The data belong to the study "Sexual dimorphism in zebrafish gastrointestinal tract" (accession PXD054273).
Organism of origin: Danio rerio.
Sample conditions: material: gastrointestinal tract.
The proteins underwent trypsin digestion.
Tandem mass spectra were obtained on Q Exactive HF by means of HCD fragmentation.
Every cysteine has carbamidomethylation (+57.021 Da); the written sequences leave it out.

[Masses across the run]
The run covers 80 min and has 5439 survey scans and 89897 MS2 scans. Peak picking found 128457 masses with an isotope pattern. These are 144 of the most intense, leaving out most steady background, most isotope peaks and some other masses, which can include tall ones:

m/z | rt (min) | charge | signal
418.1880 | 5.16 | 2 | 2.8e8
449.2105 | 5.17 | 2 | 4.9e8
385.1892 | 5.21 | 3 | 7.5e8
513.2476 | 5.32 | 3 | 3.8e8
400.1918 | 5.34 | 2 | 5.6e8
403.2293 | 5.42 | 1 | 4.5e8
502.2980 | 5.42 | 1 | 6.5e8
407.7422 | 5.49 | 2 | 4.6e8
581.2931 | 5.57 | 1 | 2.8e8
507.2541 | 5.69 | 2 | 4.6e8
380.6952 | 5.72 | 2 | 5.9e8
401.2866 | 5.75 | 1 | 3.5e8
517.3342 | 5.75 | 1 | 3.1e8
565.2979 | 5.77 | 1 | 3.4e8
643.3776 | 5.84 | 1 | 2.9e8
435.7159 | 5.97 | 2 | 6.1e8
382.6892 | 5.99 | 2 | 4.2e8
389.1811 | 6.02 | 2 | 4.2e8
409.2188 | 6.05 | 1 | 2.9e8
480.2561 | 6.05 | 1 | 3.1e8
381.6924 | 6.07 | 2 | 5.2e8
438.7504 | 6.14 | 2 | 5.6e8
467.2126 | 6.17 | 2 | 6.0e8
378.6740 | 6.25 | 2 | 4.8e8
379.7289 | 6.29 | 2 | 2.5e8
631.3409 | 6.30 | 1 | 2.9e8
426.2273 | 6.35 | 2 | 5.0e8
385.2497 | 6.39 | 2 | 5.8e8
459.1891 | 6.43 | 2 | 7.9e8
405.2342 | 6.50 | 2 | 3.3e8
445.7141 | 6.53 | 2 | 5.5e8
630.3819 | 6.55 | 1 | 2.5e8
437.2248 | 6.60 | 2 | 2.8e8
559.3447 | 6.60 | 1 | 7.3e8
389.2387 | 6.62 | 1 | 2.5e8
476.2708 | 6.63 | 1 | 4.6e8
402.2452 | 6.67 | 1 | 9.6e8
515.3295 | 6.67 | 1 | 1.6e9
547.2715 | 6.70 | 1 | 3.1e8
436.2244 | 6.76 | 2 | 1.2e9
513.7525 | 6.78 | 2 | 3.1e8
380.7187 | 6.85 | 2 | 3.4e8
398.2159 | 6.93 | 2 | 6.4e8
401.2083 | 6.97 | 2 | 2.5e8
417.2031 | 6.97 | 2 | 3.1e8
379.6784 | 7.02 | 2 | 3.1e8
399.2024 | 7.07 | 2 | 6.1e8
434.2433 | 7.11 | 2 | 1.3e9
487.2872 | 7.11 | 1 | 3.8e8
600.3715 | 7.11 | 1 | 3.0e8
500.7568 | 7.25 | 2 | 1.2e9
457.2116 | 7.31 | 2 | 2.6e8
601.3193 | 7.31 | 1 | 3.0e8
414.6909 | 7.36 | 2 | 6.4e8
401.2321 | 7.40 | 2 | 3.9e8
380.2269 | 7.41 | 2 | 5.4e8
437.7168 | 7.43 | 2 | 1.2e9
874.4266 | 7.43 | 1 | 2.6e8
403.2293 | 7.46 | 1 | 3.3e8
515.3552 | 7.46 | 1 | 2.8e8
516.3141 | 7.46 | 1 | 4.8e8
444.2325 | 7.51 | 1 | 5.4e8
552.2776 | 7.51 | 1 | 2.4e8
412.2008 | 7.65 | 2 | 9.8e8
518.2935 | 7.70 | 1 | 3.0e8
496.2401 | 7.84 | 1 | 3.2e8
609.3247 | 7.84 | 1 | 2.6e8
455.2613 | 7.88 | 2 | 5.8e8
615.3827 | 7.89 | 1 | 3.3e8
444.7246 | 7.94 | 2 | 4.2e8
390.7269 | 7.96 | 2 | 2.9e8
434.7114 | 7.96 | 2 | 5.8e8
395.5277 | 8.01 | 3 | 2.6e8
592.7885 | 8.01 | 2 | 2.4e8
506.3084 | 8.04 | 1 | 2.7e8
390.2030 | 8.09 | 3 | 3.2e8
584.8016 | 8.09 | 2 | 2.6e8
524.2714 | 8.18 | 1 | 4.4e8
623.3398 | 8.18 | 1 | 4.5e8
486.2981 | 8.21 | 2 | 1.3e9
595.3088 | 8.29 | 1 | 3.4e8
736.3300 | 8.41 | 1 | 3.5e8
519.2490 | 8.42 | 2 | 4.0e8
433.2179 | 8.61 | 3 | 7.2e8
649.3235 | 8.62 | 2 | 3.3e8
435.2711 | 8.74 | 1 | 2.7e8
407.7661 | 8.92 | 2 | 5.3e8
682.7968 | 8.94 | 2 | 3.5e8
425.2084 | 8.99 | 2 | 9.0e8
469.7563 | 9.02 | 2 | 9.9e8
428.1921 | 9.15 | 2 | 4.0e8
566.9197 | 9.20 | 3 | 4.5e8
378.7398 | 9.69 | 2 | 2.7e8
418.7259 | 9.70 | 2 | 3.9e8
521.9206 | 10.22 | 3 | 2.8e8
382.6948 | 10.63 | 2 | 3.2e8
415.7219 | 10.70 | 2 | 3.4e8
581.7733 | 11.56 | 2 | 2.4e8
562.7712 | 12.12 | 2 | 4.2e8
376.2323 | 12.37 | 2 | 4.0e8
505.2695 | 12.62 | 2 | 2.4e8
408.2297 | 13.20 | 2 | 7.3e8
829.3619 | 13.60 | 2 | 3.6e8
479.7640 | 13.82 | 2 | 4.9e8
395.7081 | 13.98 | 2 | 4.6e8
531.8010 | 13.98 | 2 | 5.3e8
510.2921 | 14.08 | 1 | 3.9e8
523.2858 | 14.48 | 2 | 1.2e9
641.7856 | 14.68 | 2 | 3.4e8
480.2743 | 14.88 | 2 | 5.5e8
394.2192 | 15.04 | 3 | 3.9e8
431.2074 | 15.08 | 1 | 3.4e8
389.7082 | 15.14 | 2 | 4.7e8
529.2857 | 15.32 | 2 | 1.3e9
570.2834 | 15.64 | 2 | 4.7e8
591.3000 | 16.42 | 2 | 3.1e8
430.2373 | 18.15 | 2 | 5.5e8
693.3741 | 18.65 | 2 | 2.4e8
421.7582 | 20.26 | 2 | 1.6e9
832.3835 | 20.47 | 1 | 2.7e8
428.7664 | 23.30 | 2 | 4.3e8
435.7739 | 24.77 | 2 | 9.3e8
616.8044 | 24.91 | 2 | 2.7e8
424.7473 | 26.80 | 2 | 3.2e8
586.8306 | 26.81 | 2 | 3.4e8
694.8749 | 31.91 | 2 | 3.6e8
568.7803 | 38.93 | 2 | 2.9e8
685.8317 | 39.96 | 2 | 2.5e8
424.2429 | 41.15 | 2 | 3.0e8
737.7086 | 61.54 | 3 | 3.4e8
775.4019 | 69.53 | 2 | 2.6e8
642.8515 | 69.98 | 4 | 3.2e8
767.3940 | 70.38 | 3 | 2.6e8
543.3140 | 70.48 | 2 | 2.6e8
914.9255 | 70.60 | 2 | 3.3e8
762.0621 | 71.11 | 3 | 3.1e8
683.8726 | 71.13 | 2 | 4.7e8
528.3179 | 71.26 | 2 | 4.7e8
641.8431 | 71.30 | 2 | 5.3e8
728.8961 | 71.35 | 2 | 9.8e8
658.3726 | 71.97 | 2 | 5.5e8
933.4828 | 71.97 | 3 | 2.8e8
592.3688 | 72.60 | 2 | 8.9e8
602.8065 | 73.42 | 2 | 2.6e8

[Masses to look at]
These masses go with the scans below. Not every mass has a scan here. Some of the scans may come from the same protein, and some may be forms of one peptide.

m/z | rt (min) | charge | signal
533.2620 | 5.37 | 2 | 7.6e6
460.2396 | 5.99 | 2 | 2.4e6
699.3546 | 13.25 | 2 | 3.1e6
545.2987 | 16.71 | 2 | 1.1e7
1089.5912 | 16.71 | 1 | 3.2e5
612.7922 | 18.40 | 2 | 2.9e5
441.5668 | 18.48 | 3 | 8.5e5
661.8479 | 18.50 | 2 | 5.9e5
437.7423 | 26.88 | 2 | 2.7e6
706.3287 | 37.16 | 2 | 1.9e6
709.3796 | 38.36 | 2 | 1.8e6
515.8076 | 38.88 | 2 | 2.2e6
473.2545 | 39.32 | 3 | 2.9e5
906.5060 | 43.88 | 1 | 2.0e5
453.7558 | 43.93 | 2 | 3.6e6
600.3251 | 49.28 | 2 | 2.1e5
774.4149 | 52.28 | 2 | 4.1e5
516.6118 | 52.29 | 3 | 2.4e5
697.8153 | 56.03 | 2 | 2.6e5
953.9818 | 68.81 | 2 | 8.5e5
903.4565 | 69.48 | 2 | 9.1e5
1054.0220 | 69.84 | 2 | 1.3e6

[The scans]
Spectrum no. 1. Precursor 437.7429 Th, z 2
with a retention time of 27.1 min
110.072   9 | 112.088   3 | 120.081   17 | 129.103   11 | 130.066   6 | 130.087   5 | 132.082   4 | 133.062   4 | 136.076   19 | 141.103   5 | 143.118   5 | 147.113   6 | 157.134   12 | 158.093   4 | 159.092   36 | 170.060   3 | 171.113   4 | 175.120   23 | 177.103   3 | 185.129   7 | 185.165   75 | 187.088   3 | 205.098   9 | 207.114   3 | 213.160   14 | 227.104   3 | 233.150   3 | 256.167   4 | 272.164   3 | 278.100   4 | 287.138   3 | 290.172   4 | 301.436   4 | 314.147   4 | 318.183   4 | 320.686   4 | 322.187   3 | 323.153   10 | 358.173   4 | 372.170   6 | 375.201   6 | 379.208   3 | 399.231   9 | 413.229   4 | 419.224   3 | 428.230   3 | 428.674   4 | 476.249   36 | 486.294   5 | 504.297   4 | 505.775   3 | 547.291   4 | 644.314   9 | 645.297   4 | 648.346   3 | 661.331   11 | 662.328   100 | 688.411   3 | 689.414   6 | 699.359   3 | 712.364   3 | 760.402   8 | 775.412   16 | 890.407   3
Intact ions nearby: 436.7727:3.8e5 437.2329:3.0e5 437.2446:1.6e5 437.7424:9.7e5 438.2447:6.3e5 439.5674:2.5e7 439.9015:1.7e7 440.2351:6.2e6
Labelled peaks:
175.120  y_1 +R
375.201  y_3 +AE
476.249  y_4 +T
662.328  y_5 +W
775.412  y_6 +L
213.160  b_2 +VL
158.093  y_1-NH3
287.138  y_2-NH3
358.173  y_3-NH3
644.314  y_5-H2O
645.297  y_5-NH3
323.153  y_5-NH3²⁺
379.208  y_6-H2O²⁺
185.165  a_2
112.088  imm(R-NH3)
159.092  imm(W)
Suggested sequence: VLWTAER - 0.99

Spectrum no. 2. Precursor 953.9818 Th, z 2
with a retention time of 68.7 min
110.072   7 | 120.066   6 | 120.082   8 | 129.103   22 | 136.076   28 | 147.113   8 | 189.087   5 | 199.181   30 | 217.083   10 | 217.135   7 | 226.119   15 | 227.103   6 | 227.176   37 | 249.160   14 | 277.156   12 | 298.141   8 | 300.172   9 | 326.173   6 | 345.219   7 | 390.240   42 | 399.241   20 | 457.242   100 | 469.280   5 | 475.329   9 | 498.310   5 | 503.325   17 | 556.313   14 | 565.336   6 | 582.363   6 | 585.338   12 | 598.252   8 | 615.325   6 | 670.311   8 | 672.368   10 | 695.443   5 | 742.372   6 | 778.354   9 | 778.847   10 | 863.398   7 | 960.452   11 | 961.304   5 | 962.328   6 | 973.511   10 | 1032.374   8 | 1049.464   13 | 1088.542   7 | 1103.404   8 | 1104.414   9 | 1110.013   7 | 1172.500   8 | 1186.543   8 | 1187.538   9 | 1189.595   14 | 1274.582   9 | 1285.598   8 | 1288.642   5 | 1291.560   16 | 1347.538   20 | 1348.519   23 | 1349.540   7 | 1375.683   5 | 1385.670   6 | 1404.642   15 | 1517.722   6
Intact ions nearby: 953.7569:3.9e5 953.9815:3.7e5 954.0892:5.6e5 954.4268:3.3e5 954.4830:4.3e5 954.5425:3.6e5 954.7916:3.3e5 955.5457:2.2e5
Labelled peaks:
120.066  y_1 +T
863.398  y_8
1049.464  y_10 +GE
1291.560  y_12 +NQ
1404.642  y_13 +L
1517.722  y_14 +L
227.176  b_2 +II
390.240  b_3 +Y
503.325  b_4 +L
199.181  a_2
475.329  a_4
469.280  int LLNQ
110.072  imm(H)
120.082  imm(F)
136.076  imm(Y)
Suggested sequence: IIYLLNQGEHFGTTEAT - 0.90

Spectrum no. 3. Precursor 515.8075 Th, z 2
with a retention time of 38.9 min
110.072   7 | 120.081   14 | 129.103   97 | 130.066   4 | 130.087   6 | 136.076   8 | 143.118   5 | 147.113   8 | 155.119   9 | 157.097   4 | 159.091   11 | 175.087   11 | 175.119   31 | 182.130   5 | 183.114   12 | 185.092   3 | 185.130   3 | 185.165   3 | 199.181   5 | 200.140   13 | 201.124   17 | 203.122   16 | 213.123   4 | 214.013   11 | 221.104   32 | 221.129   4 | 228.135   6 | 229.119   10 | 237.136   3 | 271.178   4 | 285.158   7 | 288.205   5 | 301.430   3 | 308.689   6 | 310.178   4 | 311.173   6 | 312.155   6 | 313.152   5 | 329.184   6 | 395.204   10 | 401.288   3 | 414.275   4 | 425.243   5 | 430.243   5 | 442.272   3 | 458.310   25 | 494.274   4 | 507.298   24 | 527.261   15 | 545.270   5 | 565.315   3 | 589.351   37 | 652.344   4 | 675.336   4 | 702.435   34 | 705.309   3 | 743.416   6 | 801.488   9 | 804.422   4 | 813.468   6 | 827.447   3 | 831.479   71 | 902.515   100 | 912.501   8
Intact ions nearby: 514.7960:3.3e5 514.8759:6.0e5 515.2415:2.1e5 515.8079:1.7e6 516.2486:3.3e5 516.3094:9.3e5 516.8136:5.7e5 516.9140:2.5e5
Labelled peaks:
175.119  y_1 +R
288.205  y_2 +I
401.288  y_3 +L
458.310  y_4 +G
589.351  y_5 +M
702.435  y_6 +L
831.479  y_7 +E
902.515  y_8 +A
200.140  b_2 +KA
329.184  b_3 +E
442.272  b_4 +L
743.416  b_7 +MGL
271.178  y_2-NH3
813.468  y_7-H2O
182.130  b_2-H2O
183.114  b_2-NH3
311.173  b_3-H2O
312.155  b_3-NH3
425.243  b_4-NH3
213.123  b_4-NH3²⁺
414.275  a_4
507.298  p-NH3²⁺
Suggested sequence: KAELMGLIR - 0.99

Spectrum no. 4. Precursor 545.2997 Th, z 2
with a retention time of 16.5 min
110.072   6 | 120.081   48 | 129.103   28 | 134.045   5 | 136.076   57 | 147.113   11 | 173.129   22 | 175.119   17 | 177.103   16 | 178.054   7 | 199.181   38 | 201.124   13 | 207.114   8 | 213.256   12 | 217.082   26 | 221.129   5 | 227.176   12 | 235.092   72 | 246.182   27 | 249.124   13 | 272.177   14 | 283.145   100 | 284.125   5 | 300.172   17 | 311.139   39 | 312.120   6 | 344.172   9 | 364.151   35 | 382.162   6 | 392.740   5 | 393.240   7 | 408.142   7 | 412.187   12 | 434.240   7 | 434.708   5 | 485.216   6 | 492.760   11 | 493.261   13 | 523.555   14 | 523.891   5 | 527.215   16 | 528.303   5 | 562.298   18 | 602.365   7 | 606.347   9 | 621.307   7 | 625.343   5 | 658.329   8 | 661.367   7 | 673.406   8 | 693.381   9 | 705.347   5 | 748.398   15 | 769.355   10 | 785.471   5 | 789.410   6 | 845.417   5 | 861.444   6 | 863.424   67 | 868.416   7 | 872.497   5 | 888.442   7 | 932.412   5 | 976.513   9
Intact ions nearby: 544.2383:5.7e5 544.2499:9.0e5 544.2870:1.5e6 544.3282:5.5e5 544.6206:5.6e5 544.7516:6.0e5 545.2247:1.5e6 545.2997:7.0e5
Labelled peaks:
175.119  y_1 +R
434.240  y_4 +TSA
562.298  y_5 +Q
661.367  y_6 +V
748.398  y_7 +S
863.424  y_8 +D
976.513  y_9 +L
227.176  b_2 +LL
528.303  b_5 +DSV
845.417  y_8-H2O
199.181  a_2
Suggested sequence: LLDSVQTSAR - 0.99

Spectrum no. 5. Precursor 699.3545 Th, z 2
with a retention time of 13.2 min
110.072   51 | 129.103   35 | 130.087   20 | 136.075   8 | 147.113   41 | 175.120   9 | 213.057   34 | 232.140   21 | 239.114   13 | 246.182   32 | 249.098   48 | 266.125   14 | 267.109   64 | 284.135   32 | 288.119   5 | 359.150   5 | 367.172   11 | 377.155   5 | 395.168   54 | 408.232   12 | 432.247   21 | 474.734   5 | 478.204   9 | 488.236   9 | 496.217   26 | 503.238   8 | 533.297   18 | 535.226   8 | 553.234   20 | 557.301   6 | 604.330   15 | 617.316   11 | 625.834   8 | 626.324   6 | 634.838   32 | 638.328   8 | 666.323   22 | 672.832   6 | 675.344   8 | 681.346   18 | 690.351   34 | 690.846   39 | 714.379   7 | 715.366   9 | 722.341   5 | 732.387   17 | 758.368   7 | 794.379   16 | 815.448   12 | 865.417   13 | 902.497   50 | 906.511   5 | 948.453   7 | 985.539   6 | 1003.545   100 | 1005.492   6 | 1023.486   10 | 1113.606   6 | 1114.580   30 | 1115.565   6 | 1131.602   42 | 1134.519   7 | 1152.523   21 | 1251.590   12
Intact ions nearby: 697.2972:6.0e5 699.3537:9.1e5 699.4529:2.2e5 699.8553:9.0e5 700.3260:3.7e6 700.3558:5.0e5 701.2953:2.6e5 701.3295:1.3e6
Labelled peaks:
147.113  y_1 +K
246.182  y_2 +V
432.247  y_4 +GE
533.297  y_5 +T
604.330  y_6 +A
732.387  y_7 +Q
902.497  y_9 +GI
1003.545  y_10 +T
1131.602  y_11 +Q
634.838  y_12²⁺ +H
267.109  b_2 +[Acetyl]-SH
395.168  b_3 +Q
496.217  b_4 +T
553.234  b_5 +G
666.323  b_6 +I
794.379  b_7 +Q
865.417  b_8 +A
1023.486  b_10 +TG
1152.523  b_11 +E
1251.590  b_12 +V
129.103  y_1-H2O
130.087  y_1-NH3
714.379  y_7-H2O
715.366  y_7-NH3
985.539  y_10-H2O
1113.606  y_11-H2O
1114.580  y_11-NH3
557.301  y_11-H2O²⁺
625.834  y_12-H2O²⁺
626.324  y_12-NH3²⁺
249.098  b_2-H2O
377.155  b_3-H2O
478.204  b_4-H2O
535.226  b_5-H2O
948.453  b_9-H2O
474.734  b_9-H2O²⁺
503.238  b_10-H2O²⁺
1134.519  b_11-H2O
239.114  a_2
367.172  a_3
638.328  a_6
690.351  p-H2O²⁺
690.846  p-NH3²⁺
266.125  int HQ
288.119  int TGE
110.072  imm(H)
Suggested sequence: [Acetyl]-SHQTGIQATGEVK - 0.99

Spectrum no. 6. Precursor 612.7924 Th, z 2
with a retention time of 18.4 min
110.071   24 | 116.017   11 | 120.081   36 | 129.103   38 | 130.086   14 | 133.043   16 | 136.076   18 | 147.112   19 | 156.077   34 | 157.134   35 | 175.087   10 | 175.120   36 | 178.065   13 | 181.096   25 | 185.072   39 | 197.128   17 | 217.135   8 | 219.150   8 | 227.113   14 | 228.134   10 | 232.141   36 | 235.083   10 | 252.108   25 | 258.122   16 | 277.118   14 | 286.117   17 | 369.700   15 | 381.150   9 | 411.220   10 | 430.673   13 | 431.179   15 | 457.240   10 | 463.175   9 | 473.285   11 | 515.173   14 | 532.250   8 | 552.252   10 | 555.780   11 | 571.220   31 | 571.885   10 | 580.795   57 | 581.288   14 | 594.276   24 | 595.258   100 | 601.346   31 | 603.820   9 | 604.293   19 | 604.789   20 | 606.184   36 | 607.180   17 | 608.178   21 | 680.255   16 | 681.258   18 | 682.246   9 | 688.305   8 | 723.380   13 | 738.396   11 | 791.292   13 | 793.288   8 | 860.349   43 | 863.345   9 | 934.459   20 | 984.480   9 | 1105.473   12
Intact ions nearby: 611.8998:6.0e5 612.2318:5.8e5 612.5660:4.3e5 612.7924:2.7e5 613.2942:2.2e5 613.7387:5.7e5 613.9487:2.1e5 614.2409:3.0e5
Labelled peaks:
175.120  y_1 +R
473.285  y_4 +LNA
601.346  y_5 +Q
738.396  y_6 +H
369.700  y_6²⁺
688.305  b_6-CH4SO
197.128  a_2
580.795  p-CH4SO²⁺
110.071  imm(H)
Suggested sequence: [Gln->pyro-Glu]-QIDM[Oxidation]HQLNAR - 0.90

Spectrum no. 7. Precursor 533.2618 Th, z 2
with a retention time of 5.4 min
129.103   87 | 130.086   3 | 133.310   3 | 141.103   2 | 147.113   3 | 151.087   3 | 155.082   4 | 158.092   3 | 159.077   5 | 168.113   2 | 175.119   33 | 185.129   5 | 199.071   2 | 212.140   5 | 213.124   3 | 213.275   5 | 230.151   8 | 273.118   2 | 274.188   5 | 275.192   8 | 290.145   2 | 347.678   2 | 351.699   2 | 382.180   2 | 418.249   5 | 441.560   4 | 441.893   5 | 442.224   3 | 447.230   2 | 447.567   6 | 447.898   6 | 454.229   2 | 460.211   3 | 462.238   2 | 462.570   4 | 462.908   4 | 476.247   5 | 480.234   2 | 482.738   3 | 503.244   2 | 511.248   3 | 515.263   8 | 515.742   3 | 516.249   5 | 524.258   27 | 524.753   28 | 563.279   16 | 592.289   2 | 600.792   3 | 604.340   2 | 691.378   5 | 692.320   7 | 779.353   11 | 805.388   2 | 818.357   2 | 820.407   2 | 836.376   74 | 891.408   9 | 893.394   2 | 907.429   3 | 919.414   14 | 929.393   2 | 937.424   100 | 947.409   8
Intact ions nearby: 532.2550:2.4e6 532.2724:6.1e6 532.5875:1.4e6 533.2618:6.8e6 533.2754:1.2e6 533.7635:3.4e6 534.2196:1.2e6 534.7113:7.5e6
Labelled peaks:
175.119  y_1 +R
290.145  y_2 +D
476.247  y_4 +SV
563.279  y_5 +S
692.320  y_6 +E
779.353  y_7 +S
836.376  y_8 +G
937.424  y_9 +T
230.151  b_2 +KT
503.244  b_5 +GSE
891.408  b_9
158.092  y_1-NH3
273.118  y_2-NH3
818.357  y_8-H2O
919.414  y_9-H2O
460.211  y_9-H2O²⁺
212.140  b_2-H2O
213.124  b_2-NH3
524.258  p-H2O²⁺
524.753  p-NH3²⁺
159.077  int TG
Suggested sequence: KTGSESSVDR - 0.99

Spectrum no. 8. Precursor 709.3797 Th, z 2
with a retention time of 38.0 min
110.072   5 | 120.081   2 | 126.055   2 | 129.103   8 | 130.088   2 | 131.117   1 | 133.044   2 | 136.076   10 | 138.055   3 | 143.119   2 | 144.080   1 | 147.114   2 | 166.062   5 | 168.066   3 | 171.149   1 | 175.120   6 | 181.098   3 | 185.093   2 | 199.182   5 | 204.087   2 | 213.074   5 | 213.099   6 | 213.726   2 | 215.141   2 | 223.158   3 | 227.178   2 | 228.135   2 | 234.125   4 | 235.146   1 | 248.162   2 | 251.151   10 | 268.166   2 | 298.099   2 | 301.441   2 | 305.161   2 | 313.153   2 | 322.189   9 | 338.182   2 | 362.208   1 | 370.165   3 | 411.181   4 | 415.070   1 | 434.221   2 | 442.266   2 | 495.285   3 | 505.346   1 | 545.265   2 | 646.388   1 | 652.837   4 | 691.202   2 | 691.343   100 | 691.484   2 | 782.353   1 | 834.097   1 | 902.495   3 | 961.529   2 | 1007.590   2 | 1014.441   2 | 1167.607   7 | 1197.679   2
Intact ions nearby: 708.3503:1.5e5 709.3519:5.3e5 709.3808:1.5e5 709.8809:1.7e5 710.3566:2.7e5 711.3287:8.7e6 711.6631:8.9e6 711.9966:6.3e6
Labelled peaks:
147.114  y_1 +K
248.162  y_2 +T
434.221  y_4 +DA
646.388  y_6 +VI
1007.590  y_9 +VVY
1167.607  y_10 +C
652.837  y_11²⁺ +H
251.151  b_2 +IH
411.181  b_3 +C
129.103  y_1-H2O
130.088  y_1-NH3
495.285  y_9-H2O²⁺
223.158  a_2
110.072  imm(H)
133.044  imm(C(cam))
136.076  imm(Y)
Suggested sequence: IHCVVYVIDATK - 0.99

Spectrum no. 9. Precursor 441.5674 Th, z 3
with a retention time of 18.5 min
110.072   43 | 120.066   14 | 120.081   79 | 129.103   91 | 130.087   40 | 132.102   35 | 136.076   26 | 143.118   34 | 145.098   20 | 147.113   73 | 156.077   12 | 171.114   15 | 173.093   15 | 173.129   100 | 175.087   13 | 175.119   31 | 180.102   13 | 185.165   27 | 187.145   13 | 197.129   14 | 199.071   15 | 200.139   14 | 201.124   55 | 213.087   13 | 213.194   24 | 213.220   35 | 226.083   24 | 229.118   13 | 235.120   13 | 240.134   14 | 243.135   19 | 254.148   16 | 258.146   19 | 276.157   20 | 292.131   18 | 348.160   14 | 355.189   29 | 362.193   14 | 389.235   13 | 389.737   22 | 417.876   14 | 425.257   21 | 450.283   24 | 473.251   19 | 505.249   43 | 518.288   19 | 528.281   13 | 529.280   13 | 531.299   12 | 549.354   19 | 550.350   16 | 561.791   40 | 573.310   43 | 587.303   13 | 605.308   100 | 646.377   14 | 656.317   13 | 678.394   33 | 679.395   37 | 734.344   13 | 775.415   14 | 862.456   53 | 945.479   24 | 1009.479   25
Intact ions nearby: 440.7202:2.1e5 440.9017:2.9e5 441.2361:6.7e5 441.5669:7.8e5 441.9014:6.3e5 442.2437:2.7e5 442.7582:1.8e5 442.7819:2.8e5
Labelled peaks:
147.113  y_1 +K
276.157  y_2 +E
518.288  y_4 +LE
646.377  y_5 +K
775.415  y_6 +E
862.456  y_7 +S
1009.479  y_8 +M[Oxidation]
505.249  y_8²⁺
561.791  y_9²⁺ +L
605.308  y_10²⁺ +S
201.124  b_2 +IS
129.103  y_1-H2O
130.087  y_1-NH3
258.146  y_2-H2O
473.251  y_8-CH4SO²⁺
573.310  y_10-CH4SO²⁺
173.129  a_2
348.160  int SLM[Oxidation]
Suggested sequence: ISLM[Oxidation]SEKLEEK - 0.99

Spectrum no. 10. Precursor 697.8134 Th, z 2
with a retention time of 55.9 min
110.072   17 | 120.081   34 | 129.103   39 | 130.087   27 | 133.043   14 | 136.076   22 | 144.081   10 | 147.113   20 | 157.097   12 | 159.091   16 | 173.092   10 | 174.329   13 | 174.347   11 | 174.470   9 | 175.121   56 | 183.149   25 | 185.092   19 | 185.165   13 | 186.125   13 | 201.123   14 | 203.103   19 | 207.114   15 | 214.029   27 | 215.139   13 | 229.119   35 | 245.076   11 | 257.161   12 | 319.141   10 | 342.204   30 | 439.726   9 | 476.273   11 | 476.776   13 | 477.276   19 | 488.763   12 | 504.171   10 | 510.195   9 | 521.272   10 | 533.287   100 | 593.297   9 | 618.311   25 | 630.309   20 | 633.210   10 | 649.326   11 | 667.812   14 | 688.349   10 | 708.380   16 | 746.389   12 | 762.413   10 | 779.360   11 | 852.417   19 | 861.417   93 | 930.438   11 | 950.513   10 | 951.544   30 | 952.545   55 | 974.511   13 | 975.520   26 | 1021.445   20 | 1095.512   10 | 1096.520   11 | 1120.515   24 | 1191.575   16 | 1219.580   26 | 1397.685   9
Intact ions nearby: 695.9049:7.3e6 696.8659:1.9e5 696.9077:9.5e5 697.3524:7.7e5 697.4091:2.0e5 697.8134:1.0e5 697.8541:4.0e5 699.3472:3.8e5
Labelled peaks:
147.113  y_1 +K
521.272  y_4 +TSW
649.326  y_5 +Q
762.413  y_6 +I
1120.515  y_10
504.171  b_5
633.210  b_6 +E
129.103  y_1-H2O
130.087  y_1-NH3
136.076  imm(Y)
159.091  imm(W)
Suggested sequence: [Gln->pyro-Glu]-QYGGDEIQTSWK - 0.90

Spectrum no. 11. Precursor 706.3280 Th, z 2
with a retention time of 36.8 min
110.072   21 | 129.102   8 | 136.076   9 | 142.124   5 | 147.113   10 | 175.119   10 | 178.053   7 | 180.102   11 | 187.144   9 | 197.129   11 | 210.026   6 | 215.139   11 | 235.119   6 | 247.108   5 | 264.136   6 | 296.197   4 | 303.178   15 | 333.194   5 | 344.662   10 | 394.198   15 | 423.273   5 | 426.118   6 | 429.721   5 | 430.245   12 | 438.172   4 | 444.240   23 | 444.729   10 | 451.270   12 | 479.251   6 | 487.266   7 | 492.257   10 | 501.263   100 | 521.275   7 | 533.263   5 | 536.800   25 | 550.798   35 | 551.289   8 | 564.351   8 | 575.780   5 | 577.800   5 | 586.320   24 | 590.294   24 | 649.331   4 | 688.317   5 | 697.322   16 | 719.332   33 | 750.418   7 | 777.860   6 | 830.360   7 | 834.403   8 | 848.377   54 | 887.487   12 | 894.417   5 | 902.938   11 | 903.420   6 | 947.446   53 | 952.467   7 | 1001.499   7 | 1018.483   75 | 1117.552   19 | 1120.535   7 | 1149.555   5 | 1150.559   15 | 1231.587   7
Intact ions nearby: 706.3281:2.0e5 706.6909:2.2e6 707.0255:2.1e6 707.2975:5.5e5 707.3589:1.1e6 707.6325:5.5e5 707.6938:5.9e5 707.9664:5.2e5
Compared with scan 10, the neutral mass is about 17.03 Da heavier. Shared peaks include that scan's y_1, y_4, y_5 and y_10.
Labelled peaks:
147.113  y_1 +K
333.194  y_2 +W
521.275  y_4 +TS
649.331  y_5 +Q
1120.535  y_10
129.102  y_1-H2O
264.136  a_2
697.322  p-H2O²⁺
136.076  imm(Y)
Suggested sequence: QYGGDEIQTSWK - 0.90
Probable second peptide in the scan: LTVHLGEHNVAVEEGTEQR (3+, m/z 706.69): y_1 175.119, b_2 215.139, y_2 303.178, b_4 451.270, b_5 564.351, y_5 590.294, y_6 719.332, b_7 750.418, y_7 848.377, y_8 947.446, y_9 1018.483, y_10 1117.552

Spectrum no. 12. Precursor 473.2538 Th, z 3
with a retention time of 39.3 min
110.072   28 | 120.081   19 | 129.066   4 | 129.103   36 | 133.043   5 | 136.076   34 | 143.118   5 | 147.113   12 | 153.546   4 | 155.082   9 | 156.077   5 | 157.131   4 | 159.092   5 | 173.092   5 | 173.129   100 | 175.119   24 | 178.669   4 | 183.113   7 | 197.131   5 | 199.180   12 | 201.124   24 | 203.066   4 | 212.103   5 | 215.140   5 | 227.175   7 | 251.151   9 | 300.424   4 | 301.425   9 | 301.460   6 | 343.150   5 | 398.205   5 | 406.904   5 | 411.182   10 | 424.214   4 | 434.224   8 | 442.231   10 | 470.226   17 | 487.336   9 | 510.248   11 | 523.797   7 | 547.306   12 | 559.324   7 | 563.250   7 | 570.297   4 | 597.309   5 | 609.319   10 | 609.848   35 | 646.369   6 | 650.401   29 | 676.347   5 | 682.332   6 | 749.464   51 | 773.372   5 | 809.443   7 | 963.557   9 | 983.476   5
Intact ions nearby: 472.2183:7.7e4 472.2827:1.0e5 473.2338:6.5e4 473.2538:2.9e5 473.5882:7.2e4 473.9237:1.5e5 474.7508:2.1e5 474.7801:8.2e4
The same neutral mass as scan 8, at another charge. Recurring here: that scan's b_2, b_3, y_1 and y_4.
Labelled peaks:
147.113  y_1 +K
434.224  y_4 +DAT
547.306  y_5 +I
646.369  y_6 +V
809.443  y_7 +Y
251.151  b_2 +IH
411.182  b_3 +C
510.248  b_4 +V
609.319  b_5 +V
129.103  y_1-H2O
110.072  imm(H)
133.043  imm(C(cam))
136.076  imm(Y)
Suggested sequence: IHCVVYVIDATK - 0.99

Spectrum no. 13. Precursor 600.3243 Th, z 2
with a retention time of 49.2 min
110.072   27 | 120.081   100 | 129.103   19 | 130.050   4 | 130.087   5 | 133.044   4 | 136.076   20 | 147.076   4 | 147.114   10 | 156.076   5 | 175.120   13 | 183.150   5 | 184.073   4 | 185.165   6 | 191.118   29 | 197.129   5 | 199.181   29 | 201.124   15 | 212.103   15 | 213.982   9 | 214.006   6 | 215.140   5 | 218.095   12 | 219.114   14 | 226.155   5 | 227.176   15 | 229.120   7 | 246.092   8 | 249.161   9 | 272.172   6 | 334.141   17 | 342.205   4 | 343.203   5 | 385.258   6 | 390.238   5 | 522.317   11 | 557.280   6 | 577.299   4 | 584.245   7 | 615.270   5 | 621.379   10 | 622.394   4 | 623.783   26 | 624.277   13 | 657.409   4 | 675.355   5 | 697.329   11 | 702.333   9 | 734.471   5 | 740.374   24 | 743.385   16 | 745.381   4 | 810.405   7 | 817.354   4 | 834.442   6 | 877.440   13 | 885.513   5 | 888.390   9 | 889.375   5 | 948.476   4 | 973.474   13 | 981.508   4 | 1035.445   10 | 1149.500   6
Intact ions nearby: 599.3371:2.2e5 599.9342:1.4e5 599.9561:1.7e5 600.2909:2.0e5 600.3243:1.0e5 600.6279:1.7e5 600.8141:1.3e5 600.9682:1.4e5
Compared with scan 2, the neutral mass is about 707.32 Da lighter. The peaks in common include scan 2's b_2 and b_3. Moved by the same mass: scan 2's y_12 to 584.245 (y_5 here), y_13 to 697.329 (y_6 here), y_14 to 810.405 (y_7 here).
Labelled peaks:
156.076  y_1 +H
584.245  y_5
697.329  y_6 +L
810.405  y_7 +L
973.474  y_8 +Y
227.176  b_2 +II
390.238  b_3 +Y
199.181  a_2
110.072  imm(H)
136.076  imm(Y)
Suggested sequence: IIYLLNQGEH - 0.80 or another sequence or form - 0.20

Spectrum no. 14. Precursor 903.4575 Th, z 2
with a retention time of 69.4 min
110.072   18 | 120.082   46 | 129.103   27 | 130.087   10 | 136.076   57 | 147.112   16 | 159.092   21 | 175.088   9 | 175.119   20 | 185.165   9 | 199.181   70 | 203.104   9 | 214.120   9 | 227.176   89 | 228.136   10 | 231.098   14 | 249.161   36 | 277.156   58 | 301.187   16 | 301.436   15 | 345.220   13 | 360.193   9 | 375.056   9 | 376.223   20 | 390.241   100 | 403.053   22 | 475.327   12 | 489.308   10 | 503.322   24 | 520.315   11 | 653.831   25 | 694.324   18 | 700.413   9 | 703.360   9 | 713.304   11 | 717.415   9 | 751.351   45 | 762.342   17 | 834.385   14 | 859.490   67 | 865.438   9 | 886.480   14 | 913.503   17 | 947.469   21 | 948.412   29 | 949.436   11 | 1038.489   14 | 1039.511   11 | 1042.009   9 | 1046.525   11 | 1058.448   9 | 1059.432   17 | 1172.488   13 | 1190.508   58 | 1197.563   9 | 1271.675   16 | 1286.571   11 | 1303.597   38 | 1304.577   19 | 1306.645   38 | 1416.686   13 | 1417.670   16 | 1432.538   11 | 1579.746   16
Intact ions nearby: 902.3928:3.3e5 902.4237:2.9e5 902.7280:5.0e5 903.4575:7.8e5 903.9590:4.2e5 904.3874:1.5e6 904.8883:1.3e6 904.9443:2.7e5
Compared with scan 2, the neutral mass is about 101.05 Da lighter. Recurring here: that scan's b_2, b_3 and b_4. Moved by the same mass: scan 2's y_8 to 762.342 (y_7 here), y_10 to 948.412 (y_9 here), y_12 to 1190.508 (y_11 here), y_13 to 1303.597 (y_12 here), y_14 to 1416.686 (y_13 here).
Labelled peaks:
762.342  y_7
948.412  y_9 +GE
1190.508  y_11 +NQ
1303.597  y_12 +L
1416.686  y_13 +L
1579.746  y_14 +Y
227.176  b_2 +II
390.241  b_3 +Y
503.322  b_4 +L
1058.448  y_10-H2O
1059.432  y_10-NH3
1172.488  y_11-H2O
1286.571  y_12-NH3
199.181  a_2
475.327  a_4
203.104  int TT
228.136  int LN
231.098  int TE
249.161  int IY-CO
277.156  int IY
110.072  imm(H)
120.082  imm(F)
136.076  imm(Y)
Suggested sequence: IIYLLNQGEHFGTTEA - 0.90

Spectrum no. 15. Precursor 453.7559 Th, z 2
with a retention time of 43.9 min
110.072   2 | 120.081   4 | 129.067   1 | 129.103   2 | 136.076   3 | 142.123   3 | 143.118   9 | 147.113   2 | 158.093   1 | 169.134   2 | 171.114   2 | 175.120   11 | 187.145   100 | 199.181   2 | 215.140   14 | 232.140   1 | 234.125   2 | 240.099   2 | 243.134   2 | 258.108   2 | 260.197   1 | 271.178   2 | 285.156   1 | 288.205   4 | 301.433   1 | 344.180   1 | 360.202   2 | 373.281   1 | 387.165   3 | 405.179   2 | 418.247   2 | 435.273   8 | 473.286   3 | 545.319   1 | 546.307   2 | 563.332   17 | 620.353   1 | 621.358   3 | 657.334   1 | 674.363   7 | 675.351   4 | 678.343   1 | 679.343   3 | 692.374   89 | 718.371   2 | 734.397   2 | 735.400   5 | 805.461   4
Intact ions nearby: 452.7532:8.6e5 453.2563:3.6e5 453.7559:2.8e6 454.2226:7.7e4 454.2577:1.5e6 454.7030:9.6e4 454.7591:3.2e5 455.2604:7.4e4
Labelled peaks:
175.120  y_1 +R
288.205  y_2 +L
435.273  y_3 +F
563.332  y_4 +Q
692.374  y_5 +E
805.461  y_6 +I
215.140  b_2 +TI
344.180  b_3 +E
158.093  y_1-NH3
271.178  y_2-NH3
418.247  y_3-NH3
545.319  y_4-H2O
546.307  y_4-NH3
674.363  y_5-H2O
675.351  y_5-NH3
187.145  a_2
240.099  int EQ-H2O
243.134  int IE
258.108  int EQ
387.165  int EQF-H2O
405.179  int EQF
120.081  imm(F)
Suggested sequence: TIEQFLR - 0.95

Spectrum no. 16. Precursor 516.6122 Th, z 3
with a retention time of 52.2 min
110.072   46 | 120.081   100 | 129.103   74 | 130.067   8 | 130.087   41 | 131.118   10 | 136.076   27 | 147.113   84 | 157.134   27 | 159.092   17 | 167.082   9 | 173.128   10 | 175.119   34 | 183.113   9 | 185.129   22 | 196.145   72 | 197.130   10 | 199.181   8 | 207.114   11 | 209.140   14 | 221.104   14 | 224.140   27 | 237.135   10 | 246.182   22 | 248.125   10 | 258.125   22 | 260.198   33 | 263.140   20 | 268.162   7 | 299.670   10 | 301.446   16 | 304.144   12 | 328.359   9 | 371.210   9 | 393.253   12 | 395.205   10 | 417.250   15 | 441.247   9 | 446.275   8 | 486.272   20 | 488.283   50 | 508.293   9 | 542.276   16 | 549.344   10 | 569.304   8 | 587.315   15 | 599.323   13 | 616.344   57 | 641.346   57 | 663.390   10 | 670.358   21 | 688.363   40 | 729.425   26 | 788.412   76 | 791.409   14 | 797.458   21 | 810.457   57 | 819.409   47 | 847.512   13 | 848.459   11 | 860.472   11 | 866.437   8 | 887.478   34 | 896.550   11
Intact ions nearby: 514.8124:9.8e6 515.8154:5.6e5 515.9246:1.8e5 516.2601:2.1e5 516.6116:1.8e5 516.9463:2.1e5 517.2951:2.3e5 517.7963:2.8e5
Labelled peaks:
175.119  y_1 +R
417.250  y_3 +IE
488.283  y_4 +A
616.344  y_5 +Q
729.425  y_6 +L
860.472  y_7 +M
486.272  b_4
587.315  b_5 +T
688.363  b_6 +T
819.409  b_7 +M
599.323  y_5-NH3
299.670  y_5-H2O²⁺
569.304  b_5-H2O
670.358  b_6-H2O
791.409  a_7
Suggested sequence: RITDTTMLQAIER - 0.99

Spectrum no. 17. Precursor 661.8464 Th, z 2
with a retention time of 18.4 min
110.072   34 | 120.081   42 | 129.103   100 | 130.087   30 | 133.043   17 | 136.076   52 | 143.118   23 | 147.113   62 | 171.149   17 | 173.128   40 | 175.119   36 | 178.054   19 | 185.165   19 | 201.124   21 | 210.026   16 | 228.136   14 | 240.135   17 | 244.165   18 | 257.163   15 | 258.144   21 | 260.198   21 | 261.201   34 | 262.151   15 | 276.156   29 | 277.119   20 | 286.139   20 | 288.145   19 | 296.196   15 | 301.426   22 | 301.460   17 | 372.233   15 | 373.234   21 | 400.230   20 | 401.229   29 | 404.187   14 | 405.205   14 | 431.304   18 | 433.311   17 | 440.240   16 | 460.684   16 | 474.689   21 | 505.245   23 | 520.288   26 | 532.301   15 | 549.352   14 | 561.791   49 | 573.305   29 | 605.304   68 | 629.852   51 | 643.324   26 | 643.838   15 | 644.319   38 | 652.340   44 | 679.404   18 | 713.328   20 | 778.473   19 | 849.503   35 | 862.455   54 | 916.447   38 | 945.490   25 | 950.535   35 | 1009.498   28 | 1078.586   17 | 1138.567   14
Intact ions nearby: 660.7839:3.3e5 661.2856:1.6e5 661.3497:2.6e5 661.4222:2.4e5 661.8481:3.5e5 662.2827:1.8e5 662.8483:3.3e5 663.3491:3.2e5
Same neutral mass as scan 9, in a different charge state and at about the same time. Shared peaks include that scan's b_2, y_1, y_2, y_7, y_8, y_8²⁺, y_9²⁺ and y_10²⁺.
Labelled peaks:
147.113  y_1 +K
276.156  y_2 +E
405.205  y_3 +E
862.455  y_7
1009.498  y_8 +M[Oxidation]
505.245  y_8²⁺
561.791  y_9²⁺ +L
605.304  y_10²⁺ +S
201.124  b_2 +IS
129.103  y_1-H2O
130.087  y_1-NH3
258.144  y_2-H2O
945.490  y_8-CH4SO
573.305  y_10-CH4SO²⁺
296.196  b_3-H2O
173.128  a_2
629.852  p-CH4SO²⁺
Suggested sequence: ISLM[Oxidation]SEKLEEK - 0.99

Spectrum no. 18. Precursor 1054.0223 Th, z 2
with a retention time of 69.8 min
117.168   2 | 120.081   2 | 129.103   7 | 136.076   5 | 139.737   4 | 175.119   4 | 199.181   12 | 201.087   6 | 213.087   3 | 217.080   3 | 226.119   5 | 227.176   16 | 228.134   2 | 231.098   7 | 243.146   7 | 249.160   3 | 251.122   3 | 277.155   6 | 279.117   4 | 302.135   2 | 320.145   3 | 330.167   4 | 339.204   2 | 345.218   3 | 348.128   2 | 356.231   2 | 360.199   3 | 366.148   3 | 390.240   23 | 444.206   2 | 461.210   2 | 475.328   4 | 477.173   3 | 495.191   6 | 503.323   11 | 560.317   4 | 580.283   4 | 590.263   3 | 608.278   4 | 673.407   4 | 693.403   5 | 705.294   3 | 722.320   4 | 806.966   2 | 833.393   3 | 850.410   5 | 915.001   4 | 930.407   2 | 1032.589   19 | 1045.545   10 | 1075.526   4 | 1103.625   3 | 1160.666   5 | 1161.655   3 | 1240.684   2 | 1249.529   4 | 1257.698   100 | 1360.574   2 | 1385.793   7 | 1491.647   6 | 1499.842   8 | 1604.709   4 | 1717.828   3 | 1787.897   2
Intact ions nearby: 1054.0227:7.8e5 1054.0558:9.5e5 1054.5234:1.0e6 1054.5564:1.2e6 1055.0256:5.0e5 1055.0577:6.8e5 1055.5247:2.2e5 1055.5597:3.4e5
Compared with scan 2, this peptide measures about 200.08 Da heavier. Shared peaks include that scan's b_2, b_3 and b_4. Shifted by that mass: that scan's y_1 to 320.145 (y_3 here), y_10 to 1249.529 (y_12 here), y_12 to 1491.647 (y_14 here), y_13 to 1604.709 (y_15 here).
Labelled peaks:
320.145  y_3 +TEA
722.320  y_7
1249.529  y_12
1491.647  y_14 +NQ
1604.709  y_15 +L
227.176  b_2 +II
390.240  b_3 +Y
503.323  b_4 +L
1787.897  b_16
201.087  y_2-H2O
302.135  y_3-H2O
1360.574  y_13-NH3
199.181  a_2
475.328  a_4
120.081  imm(F)
136.076  imm(Y)
Suggested sequence: IIYLLNQGEHFGTTEATEA - 0.90

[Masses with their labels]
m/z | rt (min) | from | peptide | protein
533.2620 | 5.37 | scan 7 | KTGSESSVDR | copg2
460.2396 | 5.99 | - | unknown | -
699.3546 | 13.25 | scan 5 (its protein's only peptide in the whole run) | [Acetyl]-SHQTGIQATGEVK | twf1b (rests on one peptide)
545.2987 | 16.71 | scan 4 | LLDSVQTSAR | si:ch73-139j3.4
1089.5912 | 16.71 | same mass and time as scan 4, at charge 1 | LLDSVQTSAR | si:ch73-139j3.4
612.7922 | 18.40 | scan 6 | [Gln->pyro-Glu]-QIDM[Oxidation]HQLNAR | slc30a1a
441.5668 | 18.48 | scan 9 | ISLM[Oxidation]SEKLEEK | ifi44f4
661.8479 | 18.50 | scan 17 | ISLM[Oxidation]SEKLEEK | ifi44f4
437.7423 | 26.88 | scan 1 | VLWTAER | ifi44f4
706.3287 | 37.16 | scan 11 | QYGGDEIQTSWK | si:ch73-139j3.4
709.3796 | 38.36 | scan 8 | IHCVVYVIDATK | ifi44f4
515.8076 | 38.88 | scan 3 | KAELMGLIR | ifi44f4
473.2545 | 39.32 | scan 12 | IHCVVYVIDATK | ifi44f4
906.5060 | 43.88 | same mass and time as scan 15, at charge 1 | TIEQFLR | si:ch73-139j3.4
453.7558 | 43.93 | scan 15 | TIEQFLR | si:ch73-139j3.4
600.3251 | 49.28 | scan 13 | IIYLLNQGEH (uncertain) | copg2, if the peptide is right
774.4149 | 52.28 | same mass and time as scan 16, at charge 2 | RITDTTMLQAIER | copg2
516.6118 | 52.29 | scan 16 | RITDTTMLQAIER | copg2
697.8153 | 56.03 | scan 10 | [Gln->pyro-Glu]-QYGGDEIQTSWK | si:ch73-139j3.4
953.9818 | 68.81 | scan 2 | IIYLLNQGEHFGTTEAT | copg2
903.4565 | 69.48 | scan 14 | IIYLLNQGEHFGTTEA | copg2
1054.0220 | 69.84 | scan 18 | IIYLLNQGEHFGTTEATEA | copg2

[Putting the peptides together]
- Scans 1, 3, 8, 9, 12 and 17: 4 peptides of Uncharacterized protein isoform X1 (ifi44f4, A0AC58IEY2). These scans cover residues 185-200 and 330-352 of its 459 residues.
- Scans 2, 7, 14, 16 and 18: 5 peptides of Coatomer subunit gamma-2 (copg2, Q9PUE4). These scans cover residues 51-69, 130-142 and 350-359 of its 873 residues. Scan 13 may belong here too.
- Scans 4, 10, 11 and 15: 3 peptides of CD82 antigen isoform X1 (si:ch73-139j3.4, A0AC58J9G8). These scans cover residues 112-118 and 127-148 of its 355 residues.